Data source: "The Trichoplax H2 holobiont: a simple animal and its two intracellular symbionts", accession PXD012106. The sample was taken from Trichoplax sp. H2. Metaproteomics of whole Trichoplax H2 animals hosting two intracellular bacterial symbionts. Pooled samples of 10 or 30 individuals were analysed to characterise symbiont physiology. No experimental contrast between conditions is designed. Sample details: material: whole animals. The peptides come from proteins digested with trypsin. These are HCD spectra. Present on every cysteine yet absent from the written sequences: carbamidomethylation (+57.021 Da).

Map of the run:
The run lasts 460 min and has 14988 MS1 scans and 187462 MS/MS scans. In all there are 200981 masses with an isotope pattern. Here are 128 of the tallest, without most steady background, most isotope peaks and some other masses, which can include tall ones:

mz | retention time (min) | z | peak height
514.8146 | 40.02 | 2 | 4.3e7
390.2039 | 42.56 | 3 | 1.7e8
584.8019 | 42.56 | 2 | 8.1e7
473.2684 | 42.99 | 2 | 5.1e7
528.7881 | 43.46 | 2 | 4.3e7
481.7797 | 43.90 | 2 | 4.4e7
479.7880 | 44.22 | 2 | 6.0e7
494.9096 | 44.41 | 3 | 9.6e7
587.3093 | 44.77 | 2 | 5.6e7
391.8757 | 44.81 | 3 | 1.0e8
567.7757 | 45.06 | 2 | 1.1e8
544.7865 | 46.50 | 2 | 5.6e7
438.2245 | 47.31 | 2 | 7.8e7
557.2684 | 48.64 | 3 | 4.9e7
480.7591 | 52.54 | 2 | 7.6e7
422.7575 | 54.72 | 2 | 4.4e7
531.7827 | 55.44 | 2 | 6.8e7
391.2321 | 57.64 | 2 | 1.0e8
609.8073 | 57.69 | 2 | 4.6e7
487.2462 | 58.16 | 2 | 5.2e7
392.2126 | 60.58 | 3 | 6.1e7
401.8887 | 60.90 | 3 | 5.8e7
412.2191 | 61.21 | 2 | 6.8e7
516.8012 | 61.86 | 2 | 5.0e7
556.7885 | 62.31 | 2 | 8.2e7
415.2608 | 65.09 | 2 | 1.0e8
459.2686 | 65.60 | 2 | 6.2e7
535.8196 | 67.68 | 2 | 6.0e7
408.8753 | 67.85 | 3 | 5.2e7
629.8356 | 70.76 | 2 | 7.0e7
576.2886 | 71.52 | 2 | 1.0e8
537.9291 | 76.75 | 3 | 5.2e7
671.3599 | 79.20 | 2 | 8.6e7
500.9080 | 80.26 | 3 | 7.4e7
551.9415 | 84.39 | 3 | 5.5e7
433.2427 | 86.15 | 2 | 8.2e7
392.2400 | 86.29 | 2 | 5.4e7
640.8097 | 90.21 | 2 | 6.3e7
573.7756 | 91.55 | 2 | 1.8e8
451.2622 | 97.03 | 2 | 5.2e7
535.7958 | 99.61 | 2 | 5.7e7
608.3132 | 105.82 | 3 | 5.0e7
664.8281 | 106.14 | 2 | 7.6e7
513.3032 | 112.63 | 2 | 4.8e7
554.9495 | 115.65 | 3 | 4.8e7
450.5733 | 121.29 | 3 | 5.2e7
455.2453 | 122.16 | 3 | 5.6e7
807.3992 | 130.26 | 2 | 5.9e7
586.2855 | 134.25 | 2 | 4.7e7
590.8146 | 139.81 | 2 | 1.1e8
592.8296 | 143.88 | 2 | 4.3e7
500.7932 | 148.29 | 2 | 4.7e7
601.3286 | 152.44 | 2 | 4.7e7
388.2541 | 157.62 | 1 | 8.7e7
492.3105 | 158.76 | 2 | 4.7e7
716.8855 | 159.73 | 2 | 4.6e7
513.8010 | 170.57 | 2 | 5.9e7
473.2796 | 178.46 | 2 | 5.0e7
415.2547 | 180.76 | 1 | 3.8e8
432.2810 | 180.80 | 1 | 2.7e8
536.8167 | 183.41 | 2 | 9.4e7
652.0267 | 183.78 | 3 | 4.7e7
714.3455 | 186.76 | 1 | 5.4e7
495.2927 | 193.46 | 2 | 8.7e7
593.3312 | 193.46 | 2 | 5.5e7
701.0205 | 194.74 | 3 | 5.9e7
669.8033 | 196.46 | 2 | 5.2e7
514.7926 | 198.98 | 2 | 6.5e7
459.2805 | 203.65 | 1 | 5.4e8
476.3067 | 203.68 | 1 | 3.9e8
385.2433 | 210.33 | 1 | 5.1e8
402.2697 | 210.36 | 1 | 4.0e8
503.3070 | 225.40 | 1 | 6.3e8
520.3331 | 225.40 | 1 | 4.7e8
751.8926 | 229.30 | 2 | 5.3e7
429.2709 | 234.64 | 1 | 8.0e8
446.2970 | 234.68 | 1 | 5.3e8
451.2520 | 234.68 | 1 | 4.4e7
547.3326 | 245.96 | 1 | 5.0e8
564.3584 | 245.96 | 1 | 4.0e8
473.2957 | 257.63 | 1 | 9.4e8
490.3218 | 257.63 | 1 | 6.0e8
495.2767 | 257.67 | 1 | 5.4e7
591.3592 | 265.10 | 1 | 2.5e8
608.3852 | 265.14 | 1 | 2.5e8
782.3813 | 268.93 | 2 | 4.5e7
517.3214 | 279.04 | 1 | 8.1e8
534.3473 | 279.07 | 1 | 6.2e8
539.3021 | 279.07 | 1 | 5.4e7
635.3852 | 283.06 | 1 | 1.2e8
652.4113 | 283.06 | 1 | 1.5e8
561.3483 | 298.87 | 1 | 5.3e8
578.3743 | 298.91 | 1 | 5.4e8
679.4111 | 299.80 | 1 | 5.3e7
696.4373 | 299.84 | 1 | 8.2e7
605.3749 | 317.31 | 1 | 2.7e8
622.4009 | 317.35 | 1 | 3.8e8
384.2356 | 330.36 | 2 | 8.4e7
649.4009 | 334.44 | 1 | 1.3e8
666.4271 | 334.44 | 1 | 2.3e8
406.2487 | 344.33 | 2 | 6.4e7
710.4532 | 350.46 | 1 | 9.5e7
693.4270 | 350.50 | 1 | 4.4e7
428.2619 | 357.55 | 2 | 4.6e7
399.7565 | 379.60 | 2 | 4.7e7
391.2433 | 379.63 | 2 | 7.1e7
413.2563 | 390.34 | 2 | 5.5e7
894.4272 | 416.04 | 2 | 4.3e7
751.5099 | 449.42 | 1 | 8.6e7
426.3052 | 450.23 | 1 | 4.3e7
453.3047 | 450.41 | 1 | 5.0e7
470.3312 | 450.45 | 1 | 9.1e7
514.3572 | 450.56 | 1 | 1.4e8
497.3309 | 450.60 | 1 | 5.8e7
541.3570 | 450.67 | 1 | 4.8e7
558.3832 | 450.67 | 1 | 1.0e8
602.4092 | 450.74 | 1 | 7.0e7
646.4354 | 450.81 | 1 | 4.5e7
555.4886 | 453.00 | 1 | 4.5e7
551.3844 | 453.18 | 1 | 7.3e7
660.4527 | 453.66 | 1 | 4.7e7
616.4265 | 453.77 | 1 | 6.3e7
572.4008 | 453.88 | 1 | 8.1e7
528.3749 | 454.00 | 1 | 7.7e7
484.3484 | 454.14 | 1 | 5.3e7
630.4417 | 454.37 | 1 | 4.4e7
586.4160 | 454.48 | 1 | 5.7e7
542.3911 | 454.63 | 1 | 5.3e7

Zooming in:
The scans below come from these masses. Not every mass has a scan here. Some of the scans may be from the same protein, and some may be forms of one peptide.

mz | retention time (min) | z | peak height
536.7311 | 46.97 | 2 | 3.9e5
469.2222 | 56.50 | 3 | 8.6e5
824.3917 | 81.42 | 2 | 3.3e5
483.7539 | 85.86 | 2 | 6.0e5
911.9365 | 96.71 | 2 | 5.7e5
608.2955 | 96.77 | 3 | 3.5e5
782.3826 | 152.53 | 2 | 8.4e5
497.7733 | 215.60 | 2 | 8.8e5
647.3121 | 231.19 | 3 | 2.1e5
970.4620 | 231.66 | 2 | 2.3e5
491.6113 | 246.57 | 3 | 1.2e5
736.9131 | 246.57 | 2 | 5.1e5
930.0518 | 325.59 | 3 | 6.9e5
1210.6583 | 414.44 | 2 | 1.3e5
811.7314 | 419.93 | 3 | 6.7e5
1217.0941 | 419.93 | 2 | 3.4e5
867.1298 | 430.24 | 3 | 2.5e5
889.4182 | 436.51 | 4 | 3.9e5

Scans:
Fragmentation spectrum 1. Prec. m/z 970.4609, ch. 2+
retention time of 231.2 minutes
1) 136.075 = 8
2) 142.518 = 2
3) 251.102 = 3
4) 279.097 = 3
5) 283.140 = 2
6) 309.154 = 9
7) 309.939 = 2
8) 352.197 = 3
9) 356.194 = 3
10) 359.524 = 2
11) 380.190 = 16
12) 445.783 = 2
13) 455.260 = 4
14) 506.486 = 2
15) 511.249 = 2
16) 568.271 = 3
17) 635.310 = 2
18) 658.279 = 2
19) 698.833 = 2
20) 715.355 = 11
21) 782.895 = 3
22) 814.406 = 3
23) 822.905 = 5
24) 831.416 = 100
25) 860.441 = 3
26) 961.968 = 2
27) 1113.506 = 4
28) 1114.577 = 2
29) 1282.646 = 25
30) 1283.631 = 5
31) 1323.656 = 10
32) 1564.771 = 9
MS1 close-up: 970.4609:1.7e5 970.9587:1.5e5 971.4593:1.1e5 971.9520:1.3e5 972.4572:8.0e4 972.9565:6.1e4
Fragment annotation:
* 511.25 = y4
* 568.27 = y5 +G
* 814.41 = y7 +VF
* 1282.65 = y12
* 1564.77 = y15 +PNA
* 782.90 = y15++
* 831.42 = y16++ +P
* 279.10 = b2 +DY
* 658.28 = b6
* 822.91 = y16-NH3++
* 251.10 = a2
* 283.14 = int. PNA
* 309.15 = int. PPN
* 380.19 = int. PPNA
* 136.08 = immonium Y
ID: DYPPNAPASVNVFGSYNK
Confidence: fairly confident, 90%

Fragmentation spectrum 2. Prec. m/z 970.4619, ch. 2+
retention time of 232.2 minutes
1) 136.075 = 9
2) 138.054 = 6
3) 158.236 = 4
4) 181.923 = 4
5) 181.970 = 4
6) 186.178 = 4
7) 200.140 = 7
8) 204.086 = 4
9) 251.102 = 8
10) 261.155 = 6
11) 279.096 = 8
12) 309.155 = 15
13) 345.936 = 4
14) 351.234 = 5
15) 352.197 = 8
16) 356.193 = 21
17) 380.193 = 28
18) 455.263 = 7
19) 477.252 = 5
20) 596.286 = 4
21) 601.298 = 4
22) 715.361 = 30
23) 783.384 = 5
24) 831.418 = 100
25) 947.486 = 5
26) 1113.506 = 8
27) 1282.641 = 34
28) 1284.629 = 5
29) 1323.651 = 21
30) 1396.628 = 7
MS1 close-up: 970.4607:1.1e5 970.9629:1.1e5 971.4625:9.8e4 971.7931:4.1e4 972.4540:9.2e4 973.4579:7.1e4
The same precursor as scan 1. Shared peaks include scan 1's b2, y12 and y16++.
Fragment annotation:
* 261.16 = y2 +NK
* 1282.64 = y12
* 831.42 = y16++
* 279.10 = b2 +DY
* 251.10 = a2
* 309.16 = int. PPN
* 380.19 = int. PPNA
* 136.08 = immonium Y
ID: DYPPNAPASVNVFGSYNK
Confidence: tentative, 60%

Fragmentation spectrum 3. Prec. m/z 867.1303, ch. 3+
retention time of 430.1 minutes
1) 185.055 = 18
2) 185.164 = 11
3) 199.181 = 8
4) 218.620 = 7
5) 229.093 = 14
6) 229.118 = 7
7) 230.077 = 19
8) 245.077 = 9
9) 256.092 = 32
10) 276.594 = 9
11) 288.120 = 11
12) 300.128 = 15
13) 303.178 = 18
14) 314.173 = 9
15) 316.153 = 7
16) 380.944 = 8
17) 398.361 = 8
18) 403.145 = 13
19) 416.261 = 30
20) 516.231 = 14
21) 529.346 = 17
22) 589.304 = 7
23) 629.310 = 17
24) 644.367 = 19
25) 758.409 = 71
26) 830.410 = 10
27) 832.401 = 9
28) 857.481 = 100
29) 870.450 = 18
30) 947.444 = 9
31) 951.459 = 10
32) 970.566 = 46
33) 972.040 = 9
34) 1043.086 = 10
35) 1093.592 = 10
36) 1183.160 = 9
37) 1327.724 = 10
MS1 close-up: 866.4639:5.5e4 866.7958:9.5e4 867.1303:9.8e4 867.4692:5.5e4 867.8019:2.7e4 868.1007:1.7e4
Fragment annotation:
* 303.18 = y2 +QR
* 416.26 = y3 +L
* 529.35 = y4 +I
* 644.37 = y5 +D
* 758.41 = y6 +N
* 857.48 = y7 +V
* 970.57 = y8 +I
* 1327.72 = y11 +DEL
* 403.15 = b4
* 516.23 = b5 +L
* 629.31 = b6 +L
* 870.45 = b8 +QL
* 314.17 = y5-NH3++
* 185.06 = b2-H2O
* 256.09 = b3-H2O
* 229.12 = int. LD
* 230.08 = int. ND
* 245.08 = int. DE
* 288.12 = int. SAE
ID: DSAELLQLDITADELIVNDILQR selected as M+2
Confidence: confident, 99%

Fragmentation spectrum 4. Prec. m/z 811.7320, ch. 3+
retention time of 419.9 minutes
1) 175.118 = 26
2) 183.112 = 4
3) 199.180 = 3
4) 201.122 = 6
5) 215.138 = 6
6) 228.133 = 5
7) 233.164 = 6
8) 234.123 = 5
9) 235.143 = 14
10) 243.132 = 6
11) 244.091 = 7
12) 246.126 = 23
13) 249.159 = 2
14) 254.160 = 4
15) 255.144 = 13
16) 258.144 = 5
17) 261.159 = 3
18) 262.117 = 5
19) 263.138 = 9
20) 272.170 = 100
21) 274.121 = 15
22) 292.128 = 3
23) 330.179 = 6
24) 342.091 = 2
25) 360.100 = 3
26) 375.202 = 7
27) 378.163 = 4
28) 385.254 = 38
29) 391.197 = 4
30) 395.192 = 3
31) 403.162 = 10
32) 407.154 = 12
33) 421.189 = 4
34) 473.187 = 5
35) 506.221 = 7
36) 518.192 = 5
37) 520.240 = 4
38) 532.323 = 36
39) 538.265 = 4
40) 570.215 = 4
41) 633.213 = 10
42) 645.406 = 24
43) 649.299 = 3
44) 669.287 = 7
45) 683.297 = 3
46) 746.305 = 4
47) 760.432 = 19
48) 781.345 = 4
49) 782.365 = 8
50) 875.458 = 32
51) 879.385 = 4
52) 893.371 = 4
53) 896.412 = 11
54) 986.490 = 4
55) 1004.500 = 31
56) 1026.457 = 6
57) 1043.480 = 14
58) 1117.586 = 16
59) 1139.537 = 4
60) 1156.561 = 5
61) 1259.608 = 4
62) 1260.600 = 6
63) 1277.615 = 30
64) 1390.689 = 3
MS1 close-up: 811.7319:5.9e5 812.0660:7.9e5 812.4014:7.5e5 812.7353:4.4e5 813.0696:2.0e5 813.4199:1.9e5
Fragment annotation:
* 175.12 = y1 +R
* 272.17 = y2 +P
* 385.25 = y3 +I
* 532.32 = y4 +F
* 645.41 = y5 +L
* 760.43 = y6 +D
* 875.46 = y7 +D
* 1004.50 = y8 +E
* 1117.59 = y9 +L
* 1277.62 = y10 +C
* 1390.69 = y11 +I
* 263.14 = b2 +VY
* 378.16 = b3 +D
* 506.22 = b4 +Q
* 669.29 = b5 +Y
* 782.37 = b6 +L
* 896.41 = b7 +N
* 1043.48 = b8 +F
* 1156.56 = b9 +I
* 254.16 = y2-H2O
* 255.14 = y2-NH3
* 986.49 = y8-H2O
* 1259.61 = y10-H2O
* 879.39 = b7-NH3
* 1026.46 = b8-NH3
* 1139.54 = b9-NH3
* 235.14 = a2
* 215.14 = int. LE-CO
* 228.13 = int. LN
* 233.16 = int. FI-CO
* 234.12 = int. NF-CO
* 243.13 = int. LE
* 244.09 = int. DQ
* 246.13 = int. IC-CO
* 261.16 = int. FI
* 262.12 = int. NF
* 274.12 = int. IC
* 292.13 = int. QY
* 342.09 = int. EDD-H2O
* 360.10 = int. EDD
* 375.20 = int. LNF
* 391.20 = int. YLN
* 403.16 = int. CLE
* 407.15 = int. YDQ
* 421.19 = int. FIC
* 473.19 = int. LEDD
* 518.19 = int. CLED
* 520.24 = int. DQYL
* 538.27 = int. YLNF
* 570.22 = int. YDQY
ID: VYDQYLNFICLEDDLFIPR
Confidence: confident, 99%

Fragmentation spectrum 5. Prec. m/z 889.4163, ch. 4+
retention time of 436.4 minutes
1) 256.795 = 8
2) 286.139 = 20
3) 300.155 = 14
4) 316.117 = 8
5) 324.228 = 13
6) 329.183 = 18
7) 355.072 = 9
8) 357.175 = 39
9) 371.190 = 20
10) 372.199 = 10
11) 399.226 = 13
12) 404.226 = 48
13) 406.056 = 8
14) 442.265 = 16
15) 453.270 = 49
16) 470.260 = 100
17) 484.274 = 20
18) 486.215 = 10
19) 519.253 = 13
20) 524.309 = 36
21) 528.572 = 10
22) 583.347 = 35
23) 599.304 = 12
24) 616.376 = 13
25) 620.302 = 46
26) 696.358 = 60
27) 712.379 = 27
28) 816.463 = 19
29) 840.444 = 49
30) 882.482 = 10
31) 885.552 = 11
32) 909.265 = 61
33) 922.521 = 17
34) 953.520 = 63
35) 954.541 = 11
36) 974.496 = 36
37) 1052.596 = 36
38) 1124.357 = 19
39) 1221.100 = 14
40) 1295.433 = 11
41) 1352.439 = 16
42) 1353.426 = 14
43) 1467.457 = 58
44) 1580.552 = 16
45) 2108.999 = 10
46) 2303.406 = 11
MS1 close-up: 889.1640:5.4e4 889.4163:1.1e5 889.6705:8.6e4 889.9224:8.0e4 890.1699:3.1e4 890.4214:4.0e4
Fragment annotation: none
ID: unknown

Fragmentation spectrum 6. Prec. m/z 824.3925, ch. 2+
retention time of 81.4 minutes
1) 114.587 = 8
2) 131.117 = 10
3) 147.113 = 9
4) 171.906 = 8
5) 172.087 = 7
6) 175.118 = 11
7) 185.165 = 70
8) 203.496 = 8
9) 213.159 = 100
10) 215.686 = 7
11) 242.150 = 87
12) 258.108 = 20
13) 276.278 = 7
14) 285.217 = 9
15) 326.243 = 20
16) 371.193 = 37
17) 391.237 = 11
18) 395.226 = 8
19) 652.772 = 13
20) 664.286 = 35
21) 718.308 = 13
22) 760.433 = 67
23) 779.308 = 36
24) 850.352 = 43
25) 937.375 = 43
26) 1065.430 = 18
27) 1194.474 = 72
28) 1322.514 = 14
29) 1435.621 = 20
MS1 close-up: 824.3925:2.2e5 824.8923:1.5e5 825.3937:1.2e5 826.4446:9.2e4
Fragment annotation:
* 175.12 = y1 +R
* 664.29 = y5
* 779.31 = y6 +D
* 850.35 = y7 +A
* 937.38 = y8 +S
* 1065.43 = y9 +Q
* 1194.47 = y10 +E
* 1435.62 = y12 +LQ
* 718.31 = y12++
* 213.16 = b2 +LV
* 326.24 = b3 +L
* 652.77 = y11-H2O++
* 185.17 = a2
* 242.15 = int. LQ
* 258.11 = int. QE
* 371.19 = int. LQE
ID: LVLQEQSADNQCSR
Confidence: confident, 99%

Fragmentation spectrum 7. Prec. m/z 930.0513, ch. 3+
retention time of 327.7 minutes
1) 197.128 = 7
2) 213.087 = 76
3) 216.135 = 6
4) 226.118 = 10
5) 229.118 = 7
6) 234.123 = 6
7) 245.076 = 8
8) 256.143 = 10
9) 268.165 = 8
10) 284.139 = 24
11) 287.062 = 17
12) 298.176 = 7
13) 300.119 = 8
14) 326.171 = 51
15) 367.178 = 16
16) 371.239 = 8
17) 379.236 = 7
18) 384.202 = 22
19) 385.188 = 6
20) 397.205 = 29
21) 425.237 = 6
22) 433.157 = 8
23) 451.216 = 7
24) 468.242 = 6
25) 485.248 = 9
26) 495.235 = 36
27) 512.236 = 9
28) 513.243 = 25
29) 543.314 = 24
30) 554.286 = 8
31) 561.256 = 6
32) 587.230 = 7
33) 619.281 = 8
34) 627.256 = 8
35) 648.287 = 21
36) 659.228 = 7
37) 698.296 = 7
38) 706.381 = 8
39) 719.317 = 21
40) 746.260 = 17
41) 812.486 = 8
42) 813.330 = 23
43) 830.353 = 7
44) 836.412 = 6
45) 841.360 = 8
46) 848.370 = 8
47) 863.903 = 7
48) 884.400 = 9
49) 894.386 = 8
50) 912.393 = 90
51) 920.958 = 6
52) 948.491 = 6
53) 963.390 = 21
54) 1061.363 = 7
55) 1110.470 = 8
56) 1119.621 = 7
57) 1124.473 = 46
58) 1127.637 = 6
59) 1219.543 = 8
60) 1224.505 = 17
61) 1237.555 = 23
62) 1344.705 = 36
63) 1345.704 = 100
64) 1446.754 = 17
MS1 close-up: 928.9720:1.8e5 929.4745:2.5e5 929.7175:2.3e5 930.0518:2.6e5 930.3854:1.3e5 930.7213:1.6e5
Fragment annotation: none
ID: unassigned
A peptide near this m/z would explain some peaks: AGPWTPEAVIEYPEAVK (2+), giving b3 226.12, b5 513.24, y5 543.31, y6 706.38, y12 1344.71

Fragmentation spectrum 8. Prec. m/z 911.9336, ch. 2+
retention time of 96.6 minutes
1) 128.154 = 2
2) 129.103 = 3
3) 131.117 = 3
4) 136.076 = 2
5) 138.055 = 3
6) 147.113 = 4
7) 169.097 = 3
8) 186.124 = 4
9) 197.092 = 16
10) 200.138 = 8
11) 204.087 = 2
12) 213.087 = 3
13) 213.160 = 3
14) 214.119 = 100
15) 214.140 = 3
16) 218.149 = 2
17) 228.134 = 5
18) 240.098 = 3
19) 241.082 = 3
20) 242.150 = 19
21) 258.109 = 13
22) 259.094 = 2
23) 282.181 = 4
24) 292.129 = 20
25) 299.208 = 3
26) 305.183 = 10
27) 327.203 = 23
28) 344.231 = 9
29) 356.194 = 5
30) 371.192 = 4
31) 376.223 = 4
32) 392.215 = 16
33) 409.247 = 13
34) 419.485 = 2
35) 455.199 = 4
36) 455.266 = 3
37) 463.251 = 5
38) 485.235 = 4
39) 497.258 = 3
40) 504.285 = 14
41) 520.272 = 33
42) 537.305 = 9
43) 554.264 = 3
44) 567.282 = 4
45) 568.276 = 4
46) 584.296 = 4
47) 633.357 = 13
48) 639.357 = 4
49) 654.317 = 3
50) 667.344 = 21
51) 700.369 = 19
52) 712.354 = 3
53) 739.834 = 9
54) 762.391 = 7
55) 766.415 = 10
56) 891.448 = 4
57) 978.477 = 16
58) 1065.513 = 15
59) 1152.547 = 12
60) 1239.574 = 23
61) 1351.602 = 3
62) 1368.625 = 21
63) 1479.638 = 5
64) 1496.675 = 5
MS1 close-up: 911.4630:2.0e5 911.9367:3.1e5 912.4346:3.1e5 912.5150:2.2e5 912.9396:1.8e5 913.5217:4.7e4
Fragment annotation:
* 147.11 = y1 +K
* 218.15 = y2 +A
* 305.18 = y3 +S
* 392.22 = y4 +S
* 463.25 = y5 +A
* 520.27 = y6 +G
* 633.36 = y7 +I
* 762.39 = y8 +E
* 891.45 = y9 +E
* 978.48 = y10 +S
* 1065.51 = y11 +S
* 1152.55 = y12 +S
* 1239.57 = y13 +S
* 1368.63 = y14 +E
* 1496.68 = y15 +Q
* 214.12 = b2 +VN
* 327.20 = b3 +I
* 455.27 = b4 +Q
* 584.30 = b5 +E
* 129.10 = y1-H2O
* 200.14 = y2-H2O
* 1351.60 = y14-NH3
* 1479.64 = y15-NH3
* 739.83 = y15-H2O++
* 197.09 = b2-NH3
* 567.28 = b5-NH3
* 654.32 = b6-NH3
* 186.12 = a2
* 299.21 = a3
* 228.13 = int. NI
* 240.10 = int. QE-H2O
* 241.08 = int. EE-H2O
* 242.15 = int. IQ
* 258.11 = int. QE
* 259.09 = int. EE
* 356.19 = int. NIQ
* 371.19 = int. IQE
* 485.24 = int. NIQE
ID: VNIQESSSSEEIGASSAK
Confidence: confident, 99%

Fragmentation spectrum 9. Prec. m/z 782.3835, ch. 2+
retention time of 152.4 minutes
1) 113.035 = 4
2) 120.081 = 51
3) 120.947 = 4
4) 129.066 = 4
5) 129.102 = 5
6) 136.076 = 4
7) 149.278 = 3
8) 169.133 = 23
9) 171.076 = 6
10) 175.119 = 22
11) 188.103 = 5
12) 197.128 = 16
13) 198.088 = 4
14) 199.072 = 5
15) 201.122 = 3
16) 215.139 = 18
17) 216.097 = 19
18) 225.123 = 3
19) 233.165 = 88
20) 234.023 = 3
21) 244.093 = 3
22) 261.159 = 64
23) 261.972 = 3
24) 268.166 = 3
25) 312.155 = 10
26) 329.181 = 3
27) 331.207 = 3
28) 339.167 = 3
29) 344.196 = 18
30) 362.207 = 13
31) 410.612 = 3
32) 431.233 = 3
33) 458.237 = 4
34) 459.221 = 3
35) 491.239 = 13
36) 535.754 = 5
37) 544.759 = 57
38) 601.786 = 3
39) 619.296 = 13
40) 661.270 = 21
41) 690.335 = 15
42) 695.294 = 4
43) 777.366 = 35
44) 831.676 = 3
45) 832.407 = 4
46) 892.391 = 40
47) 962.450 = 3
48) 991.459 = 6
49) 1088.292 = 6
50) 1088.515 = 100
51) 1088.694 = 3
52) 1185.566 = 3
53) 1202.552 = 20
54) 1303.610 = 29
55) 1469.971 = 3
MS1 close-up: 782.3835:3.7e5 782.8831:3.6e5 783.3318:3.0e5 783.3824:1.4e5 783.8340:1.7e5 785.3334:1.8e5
Fragment annotation:
* 175.12 = y1 +R
* 331.21 = y3 +GV
* 491.24 = y4 +C
* 619.30 = y5 +Q
* 690.34 = y6 +A
* 777.37 = y7 +S
* 892.39 = y8 +D
* 991.46 = y9 +V
* 1088.52 = y10 +P
* 544.76 = y10++
* 1202.55 = y11 +N
* 601.79 = y11++
* 1303.61 = y12 +T
* 261.16 = b2 +FI
* 362.21 = b3 +T
* 535.75 = y10-H2O++
* 344.20 = b3-H2O
* 458.24 = b4-H2O
* 459.22 = b4-NH3
* 233.17 = a2
* 169.13 = int. PV-CO
* 188.10 = int. TN-CO
* 197.13 = int. PV
* 198.09 = int. TN-H2O
* 215.14 = int. IT
* 216.10 = int. TN
* 312.16 = int. PVD
* 329.18 = int. ITN
* 120.08 = immonium F
ID: FITNPVDSAQCGVR
Confidence: confident, 99%

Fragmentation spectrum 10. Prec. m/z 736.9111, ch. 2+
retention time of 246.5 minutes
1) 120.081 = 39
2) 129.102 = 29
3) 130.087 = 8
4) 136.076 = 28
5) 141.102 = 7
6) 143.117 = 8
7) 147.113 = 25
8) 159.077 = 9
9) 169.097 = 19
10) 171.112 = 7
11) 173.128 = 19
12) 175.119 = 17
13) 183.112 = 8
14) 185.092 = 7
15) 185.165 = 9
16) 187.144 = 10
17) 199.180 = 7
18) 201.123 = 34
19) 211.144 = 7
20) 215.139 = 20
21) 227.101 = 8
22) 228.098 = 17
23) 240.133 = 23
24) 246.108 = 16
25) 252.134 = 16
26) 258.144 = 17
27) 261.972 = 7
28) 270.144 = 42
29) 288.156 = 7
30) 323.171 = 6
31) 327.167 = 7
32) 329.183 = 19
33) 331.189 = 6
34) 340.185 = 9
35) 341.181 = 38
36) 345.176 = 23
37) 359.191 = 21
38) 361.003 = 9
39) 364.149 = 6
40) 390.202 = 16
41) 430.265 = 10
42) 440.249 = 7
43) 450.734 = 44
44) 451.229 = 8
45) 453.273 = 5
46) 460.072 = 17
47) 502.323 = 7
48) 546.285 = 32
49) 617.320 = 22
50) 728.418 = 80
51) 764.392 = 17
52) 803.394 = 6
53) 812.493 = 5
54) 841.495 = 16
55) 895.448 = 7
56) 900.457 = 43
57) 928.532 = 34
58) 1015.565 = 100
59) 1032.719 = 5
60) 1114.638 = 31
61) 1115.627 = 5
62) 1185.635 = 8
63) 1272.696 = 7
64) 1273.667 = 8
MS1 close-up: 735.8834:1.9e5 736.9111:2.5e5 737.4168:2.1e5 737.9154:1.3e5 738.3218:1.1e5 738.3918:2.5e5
Fragment annotation:
* 147.11 = y1 +K
* 502.32 = y4 +LLE
* 728.42 = y6 +PE
* 841.50 = y7 +L
* 928.53 = y8 +S
* 1015.57 = y9 +S
* 1114.64 = y10 +V
* 1272.70 = y12 +SA
* 201.12 = b2 +LS
* 288.16 = b3 +S
* 359.19 = b4 +A
* 129.10 = y1-H2O
* 130.09 = y1-NH3
* 258.14 = y2-H2O
* 183.11 = b2-H2O
* 270.14 = b3-H2O
* 341.18 = b4-H2O
* 440.25 = b5-H2O
* 173.13 = a2
* 143.12 = int. AV-CO
* 159.08 = int. SA
* 171.11 = int. AV
* 211.14 = int. LP
* 227.10 = int. PE
* 228.10 = int. SSA-H2O
* 246.11 = int. SSA
* 340.19 = int. LPE
* 345.18 = int. SSAV
* 453.27 = int. LPEL
ID: LSSAVSSLPELLEK
Confidence: confident, 99%

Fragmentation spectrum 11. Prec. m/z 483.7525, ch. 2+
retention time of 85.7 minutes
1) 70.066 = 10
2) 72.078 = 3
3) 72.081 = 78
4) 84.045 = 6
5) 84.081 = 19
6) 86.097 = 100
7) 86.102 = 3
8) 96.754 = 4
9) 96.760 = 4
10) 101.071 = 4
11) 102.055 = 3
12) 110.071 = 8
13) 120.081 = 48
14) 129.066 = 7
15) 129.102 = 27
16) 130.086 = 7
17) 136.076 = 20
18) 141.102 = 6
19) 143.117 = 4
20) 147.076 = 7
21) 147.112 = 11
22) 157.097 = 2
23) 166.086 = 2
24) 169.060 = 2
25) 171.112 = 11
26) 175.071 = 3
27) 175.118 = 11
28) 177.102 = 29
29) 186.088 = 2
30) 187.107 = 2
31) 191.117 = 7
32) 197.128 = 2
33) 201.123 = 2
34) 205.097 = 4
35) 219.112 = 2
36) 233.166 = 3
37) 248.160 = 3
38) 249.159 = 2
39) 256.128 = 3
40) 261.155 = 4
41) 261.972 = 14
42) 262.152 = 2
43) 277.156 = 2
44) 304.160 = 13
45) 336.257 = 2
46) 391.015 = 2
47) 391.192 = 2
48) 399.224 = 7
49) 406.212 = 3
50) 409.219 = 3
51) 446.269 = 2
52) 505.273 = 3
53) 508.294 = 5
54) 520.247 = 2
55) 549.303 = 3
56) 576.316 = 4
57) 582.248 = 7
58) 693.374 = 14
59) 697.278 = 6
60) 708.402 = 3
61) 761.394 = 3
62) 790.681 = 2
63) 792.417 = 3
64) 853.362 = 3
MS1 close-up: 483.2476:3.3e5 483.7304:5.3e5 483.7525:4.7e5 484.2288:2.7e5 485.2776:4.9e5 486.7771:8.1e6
Fragment annotation:
* 175.12 = y1 +R
* 262.15 = y2 +S
* 409.22 = y3 +F
* 508.29 = y4 +V
* 693.37 = y6 +GQ
* 175.07 = b2 +SS
* 256.13 = b3-H2O
* 147.08 = a2
* 72.08 = immonium V
* 84.05 = immonium Q-NH3
* 101.07 = immonium Q
* 120.08 = immonium F
ID: SSVGQVFSR
Confidence: leaning, 70%

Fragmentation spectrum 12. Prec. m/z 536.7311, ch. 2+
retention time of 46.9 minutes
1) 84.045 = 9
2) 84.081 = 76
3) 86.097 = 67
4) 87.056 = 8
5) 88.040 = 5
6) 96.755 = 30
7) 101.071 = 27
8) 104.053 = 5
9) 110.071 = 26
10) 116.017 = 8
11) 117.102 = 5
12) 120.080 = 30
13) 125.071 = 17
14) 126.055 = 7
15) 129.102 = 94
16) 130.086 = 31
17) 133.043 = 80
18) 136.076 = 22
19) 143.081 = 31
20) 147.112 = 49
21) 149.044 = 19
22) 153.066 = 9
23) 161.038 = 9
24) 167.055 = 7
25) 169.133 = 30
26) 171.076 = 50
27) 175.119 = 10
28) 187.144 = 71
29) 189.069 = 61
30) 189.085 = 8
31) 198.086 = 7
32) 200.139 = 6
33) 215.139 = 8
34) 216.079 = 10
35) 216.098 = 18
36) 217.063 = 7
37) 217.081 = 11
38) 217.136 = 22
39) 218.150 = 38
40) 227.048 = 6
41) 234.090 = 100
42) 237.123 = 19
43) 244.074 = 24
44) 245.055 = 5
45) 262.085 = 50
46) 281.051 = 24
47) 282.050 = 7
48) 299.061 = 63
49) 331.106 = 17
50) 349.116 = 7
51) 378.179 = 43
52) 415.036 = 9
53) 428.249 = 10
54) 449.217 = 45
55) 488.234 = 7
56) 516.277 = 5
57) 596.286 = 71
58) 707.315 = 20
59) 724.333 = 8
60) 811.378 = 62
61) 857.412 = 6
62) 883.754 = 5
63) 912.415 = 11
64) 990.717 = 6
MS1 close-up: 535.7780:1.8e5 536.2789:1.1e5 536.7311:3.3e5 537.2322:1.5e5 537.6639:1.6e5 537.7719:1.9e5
Fragment annotation:
* 147.11 = y1 +K
* 218.15 = y2 +A
* 378.18 = y3 +C
* 449.22 = y4 +A
* 596.29 = y5 +F
* 724.33 = y6 +Q
* 811.38 = y7 +S
* 912.42 = y8 +T
* 262.09 = b2 +CT
* 349.12 = b3 +S
* 129.10 = y1-H2O
* 130.09 = y1-NH3
* 200.14 = y2-H2O
* 707.32 = y6-NH3
* 244.07 = b2-H2O
* 331.11 = b3-H2O
* 133.04 = a1
* 234.09 = a2
* 171.08 = int. TS-H2O
* 189.09 = int. TS
* 198.09 = int. SQ-H2O
* 216.10 = int. SQ
* 84.05 = immonium Q-NH3
* 84.08 = immonium K-NH3
* 101.07 = immonium Q
* 120.08 = immonium F
ID: CTSQFACAK
Confidence: confident, 99%

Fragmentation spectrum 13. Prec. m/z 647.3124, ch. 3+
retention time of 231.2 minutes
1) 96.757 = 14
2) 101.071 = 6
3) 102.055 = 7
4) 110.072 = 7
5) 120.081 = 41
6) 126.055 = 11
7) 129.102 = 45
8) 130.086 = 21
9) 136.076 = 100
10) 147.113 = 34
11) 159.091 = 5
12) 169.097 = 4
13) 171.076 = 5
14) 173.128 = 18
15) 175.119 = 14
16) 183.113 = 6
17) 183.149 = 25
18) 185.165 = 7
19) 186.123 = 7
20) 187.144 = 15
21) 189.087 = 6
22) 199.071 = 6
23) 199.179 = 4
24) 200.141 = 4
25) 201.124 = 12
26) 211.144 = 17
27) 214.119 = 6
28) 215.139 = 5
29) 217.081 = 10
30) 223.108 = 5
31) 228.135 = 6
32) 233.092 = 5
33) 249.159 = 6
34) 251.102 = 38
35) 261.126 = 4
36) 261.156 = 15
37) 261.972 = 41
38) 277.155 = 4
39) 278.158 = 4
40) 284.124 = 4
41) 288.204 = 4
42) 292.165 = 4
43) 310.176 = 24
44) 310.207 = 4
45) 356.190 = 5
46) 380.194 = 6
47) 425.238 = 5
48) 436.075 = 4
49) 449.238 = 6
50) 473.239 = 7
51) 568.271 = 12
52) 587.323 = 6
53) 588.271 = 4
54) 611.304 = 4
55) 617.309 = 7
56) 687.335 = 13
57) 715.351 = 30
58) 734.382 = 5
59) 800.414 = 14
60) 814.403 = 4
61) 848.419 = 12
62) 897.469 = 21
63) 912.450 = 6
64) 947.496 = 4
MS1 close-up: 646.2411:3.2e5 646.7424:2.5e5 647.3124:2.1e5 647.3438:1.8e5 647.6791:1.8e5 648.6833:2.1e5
Fragment annotation:
* 147.11 = y1 +K
* 261.16 = y2 +N
* 568.27 = y5 +GSY
* 715.35 = y6 +F
* 814.40 = y7 +V
* 129.10 = y1-H2O
* 130.09 = y1-NH3
* 251.10 = a2
* 380.19 = int. PPNA
* 120.08 = immonium F
* 136.08 = immonium Y
ID: DYPPNAPASVNVFGSYNK
Confidence: fairly confident, 90%
Probably co-isolated: LNTYHTVTLPLVDYYK (3+), giving b2 228.14, y2 310.18, y3 473.24, y5 687.34, y6 800.41, y7 897.47

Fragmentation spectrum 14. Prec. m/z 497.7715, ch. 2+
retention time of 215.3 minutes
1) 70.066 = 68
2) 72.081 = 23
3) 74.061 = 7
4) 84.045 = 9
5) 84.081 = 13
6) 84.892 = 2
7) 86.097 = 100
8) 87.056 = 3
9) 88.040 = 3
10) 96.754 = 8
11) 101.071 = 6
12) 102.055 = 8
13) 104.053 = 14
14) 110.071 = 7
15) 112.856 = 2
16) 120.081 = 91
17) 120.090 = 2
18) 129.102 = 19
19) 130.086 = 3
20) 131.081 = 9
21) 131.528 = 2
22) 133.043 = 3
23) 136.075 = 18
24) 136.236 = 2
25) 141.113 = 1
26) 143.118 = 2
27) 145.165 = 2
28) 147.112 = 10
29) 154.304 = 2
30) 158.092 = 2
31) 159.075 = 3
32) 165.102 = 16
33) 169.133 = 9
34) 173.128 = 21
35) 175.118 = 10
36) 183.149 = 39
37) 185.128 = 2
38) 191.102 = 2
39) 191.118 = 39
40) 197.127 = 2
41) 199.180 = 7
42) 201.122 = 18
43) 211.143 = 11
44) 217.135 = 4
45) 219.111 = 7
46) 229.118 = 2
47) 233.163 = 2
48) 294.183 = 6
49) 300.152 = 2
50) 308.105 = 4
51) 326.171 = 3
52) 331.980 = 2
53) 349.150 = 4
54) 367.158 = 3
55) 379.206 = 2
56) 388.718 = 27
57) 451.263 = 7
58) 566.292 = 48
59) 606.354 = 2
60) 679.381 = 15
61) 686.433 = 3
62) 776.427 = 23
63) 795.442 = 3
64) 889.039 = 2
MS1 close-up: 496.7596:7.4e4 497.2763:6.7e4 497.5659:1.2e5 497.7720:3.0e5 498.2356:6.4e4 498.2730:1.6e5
Fragment annotation:
* 175.12 = y1 +R
* 451.26 = y3 +LY
* 566.29 = y4 +D
* 679.38 = y5 +I
* 776.43 = y6 +P
* 388.72 = y6++
* 219.11 = b2 +AF
* 158.09 = y1-NH3
* 191.12 = a2
* 183.15 = int. PI-CO
* 201.12 = int. ID-CO
* 211.14 = int. PI
* 229.12 = int. ID
* 326.17 = int. PID
* 70.07 = immonium P
* 86.10 = immonium L/I
* 88.04 = immonium D
* 120.08 = immonium F
* 136.08 = immonium Y
ID: AFPIDLYR
Confidence: confident, 99%

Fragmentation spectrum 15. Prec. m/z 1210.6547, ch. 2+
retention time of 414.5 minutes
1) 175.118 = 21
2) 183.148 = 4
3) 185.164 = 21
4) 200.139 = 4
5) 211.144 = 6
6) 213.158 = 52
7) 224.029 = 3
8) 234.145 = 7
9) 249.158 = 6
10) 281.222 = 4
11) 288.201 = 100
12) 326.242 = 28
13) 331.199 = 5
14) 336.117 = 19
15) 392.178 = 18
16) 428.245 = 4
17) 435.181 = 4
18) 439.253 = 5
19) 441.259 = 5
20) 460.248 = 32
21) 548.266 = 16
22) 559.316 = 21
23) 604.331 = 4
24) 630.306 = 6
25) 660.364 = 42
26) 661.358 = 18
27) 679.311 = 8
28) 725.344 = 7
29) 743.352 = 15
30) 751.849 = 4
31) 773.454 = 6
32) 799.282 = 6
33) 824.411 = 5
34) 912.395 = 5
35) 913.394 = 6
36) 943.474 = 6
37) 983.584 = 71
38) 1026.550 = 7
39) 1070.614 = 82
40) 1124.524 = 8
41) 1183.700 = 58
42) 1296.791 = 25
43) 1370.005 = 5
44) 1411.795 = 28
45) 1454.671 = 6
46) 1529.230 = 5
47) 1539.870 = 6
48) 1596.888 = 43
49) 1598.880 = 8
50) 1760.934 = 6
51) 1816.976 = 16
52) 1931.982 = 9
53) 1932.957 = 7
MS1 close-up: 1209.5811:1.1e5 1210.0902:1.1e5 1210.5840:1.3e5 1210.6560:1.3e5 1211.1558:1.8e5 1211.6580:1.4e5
Fragment annotation:
* 175.12 = y1 +R
* 288.20 = y2 +L
* 460.25 = y4 +GD
* 559.32 = y5 +V
* 660.36 = y6 +T
* 773.45 = y7 +L
* 983.58 = y9 +PL
* 1070.61 = y10 +S
* 1183.70 = y11 +I
* 1296.79 = y12 +I
* 1411.80 = y13 +D
* 1539.87 = y14 +Q
* 1596.89 = y15 +G
* 1816.98 = y17 +GY
* 1931.98 = y18 +D
* 213.16 = b2 +VL
* 326.24 = b3 +I
* 604.33 = b5 +YD
* 661.36 = b6 +G
* 824.41 = b7 +Y
* 1124.52 = b10 +GQD
* 1760.93 = b16
* 185.16 = a2
* 183.15 = int. PL-CO
* 211.14 = int. PL
* 336.12 = int. YDG
* 392.18 = int. IYD
ID: VLIYDGYGQDIISPLLTVGDLR
Confidence: confident, 99%

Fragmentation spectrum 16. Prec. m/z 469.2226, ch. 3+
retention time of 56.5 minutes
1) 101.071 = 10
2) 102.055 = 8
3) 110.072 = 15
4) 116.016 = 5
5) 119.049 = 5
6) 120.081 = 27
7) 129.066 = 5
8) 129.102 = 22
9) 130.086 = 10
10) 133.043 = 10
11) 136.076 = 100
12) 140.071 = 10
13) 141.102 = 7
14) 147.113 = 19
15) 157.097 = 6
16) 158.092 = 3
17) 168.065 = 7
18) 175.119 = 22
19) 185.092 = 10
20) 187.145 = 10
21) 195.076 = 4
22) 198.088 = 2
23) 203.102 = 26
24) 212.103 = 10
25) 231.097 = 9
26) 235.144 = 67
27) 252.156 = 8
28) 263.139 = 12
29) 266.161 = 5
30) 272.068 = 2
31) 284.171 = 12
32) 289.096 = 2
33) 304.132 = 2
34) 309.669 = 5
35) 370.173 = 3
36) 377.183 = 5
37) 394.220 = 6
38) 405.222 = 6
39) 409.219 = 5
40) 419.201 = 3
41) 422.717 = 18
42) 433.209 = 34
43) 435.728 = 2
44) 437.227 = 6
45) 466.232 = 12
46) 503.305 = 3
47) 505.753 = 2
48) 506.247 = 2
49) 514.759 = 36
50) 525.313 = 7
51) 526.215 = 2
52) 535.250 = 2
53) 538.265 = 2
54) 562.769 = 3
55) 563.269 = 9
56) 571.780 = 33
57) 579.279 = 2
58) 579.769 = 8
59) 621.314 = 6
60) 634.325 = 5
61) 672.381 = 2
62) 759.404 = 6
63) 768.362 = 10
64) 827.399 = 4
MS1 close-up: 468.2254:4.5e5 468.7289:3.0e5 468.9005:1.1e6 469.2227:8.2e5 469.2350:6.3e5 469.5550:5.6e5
Fragment annotation:
* 147.11 = y1 +K
* 284.17 = y2 +H
* 525.31 = y4 +LQ
* 672.38 = y5 +F
* 231.10 = b2 +TE
* 129.10 = y1-H2O
* 130.09 = y1-NH3
* 266.16 = y2-H2O
* 394.22 = y3-H2O
* 435.73 = y7-NH3++
* 579.28 = y9-H2O++
* 579.77 = y9-NH3++
* 203.10 = a2
* 101.07 = immonium Q
* 102.06 = immonium E
* 110.07 = immonium H
* 120.08 = immonium F
* 133.04 = immonium C(cam)
ID: TEQCQSFLQHK
Confidence: confident, 99%

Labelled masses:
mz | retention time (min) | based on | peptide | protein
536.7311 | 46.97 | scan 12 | CTSQFACAK | Uncharacterized protein (B3RMH3)
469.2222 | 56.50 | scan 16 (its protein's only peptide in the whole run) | TEQCQSFLQHK | C3H1-type domain-containing protein (B3RMM1) (rests on one peptide)
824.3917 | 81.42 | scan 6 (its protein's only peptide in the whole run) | LVLQEQSADNQCSR | Ubiquitin conjugation factor E4 A (B3S870) (rests on one peptide)
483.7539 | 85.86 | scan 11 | SSVGQVFSR (uncertain) | Sec1 family domain-containing protein 1 (B3S0F8), if the peptide is right
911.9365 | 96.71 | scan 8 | VNIQESSSSEEIGASSAK | Sec1 family domain-containing protein 1 (B3S0F8)
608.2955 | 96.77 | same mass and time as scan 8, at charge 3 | VNIQESSSSEEIGASSAK | Sec1 family domain-containing protein 1 (B3S0F8)
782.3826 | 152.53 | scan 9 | FITNPVDSAQCGVR | Uncharacterized protein (B3RMH3)
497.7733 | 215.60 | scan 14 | AFPIDLYR | Uncharacterized protein (B3RMH3)
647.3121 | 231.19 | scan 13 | DYPPNAPASVNVFGSYNK | Uncharacterized protein (B3RMH3)
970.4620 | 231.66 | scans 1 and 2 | DYPPNAPASVNVFGSYNK | Uncharacterized protein (B3RMH3)
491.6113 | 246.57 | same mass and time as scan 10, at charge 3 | LSSAVSSLPELLEK | Sec1 family domain-containing protein 1 (B3S0F8)
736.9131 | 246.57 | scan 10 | LSSAVSSLPELLEK | Sec1 family domain-containing protein 1 (B3S0F8)
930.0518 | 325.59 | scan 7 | unlabelled | -
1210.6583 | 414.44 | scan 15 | VLIYDGYGQDIISPLLTVGDLR | Sec1 family domain-containing protein 1 (B3S0F8)
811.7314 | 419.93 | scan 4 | VYDQYLNFICLEDDLFIPR | Sec1 family domain-containing protein 1 (B3S0F8)
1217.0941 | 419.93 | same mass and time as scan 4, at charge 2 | VYDQYLNFICLEDDLFIPR | Sec1 family domain-containing protein 1 (B3S0F8)
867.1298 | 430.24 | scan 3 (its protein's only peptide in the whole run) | DSAELLQLDITADELIVNDILQR selected as M+2 | Ubiquitin conjugation factor E4 A (B3S870) (rests on one peptide)
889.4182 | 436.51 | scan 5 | unlabelled | -

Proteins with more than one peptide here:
- Scans 1, 9, 12, 13 and 14: 4 peptides of Uncharacterized protein (TRIADDRAFT_63702, B3RMH3, Trichoplax adhaerens). These scans cover residues 100-107 and 217-257 of its 275 residues. Scan 2 may belong here too.
- Scans 3 and 6: 2 peptides of Ubiquitin conjugation factor E4 A (TRIADDRAFT_60429, B3S870, Trichoplax adhaerens). These scans cover residues 86-108 and 211-224 of its 1029 residues.
- Scans 4, 8, 10 and 15: 4 peptides of Sec1 family domain-containing protein 1 (TRIADDRAFT_57033, B3S0F8, Trichoplax adhaerens). These scans cover residues 18-39, 119-137, 265-282 and 361-374 of its 585 residues. Scan 11 may belong here too.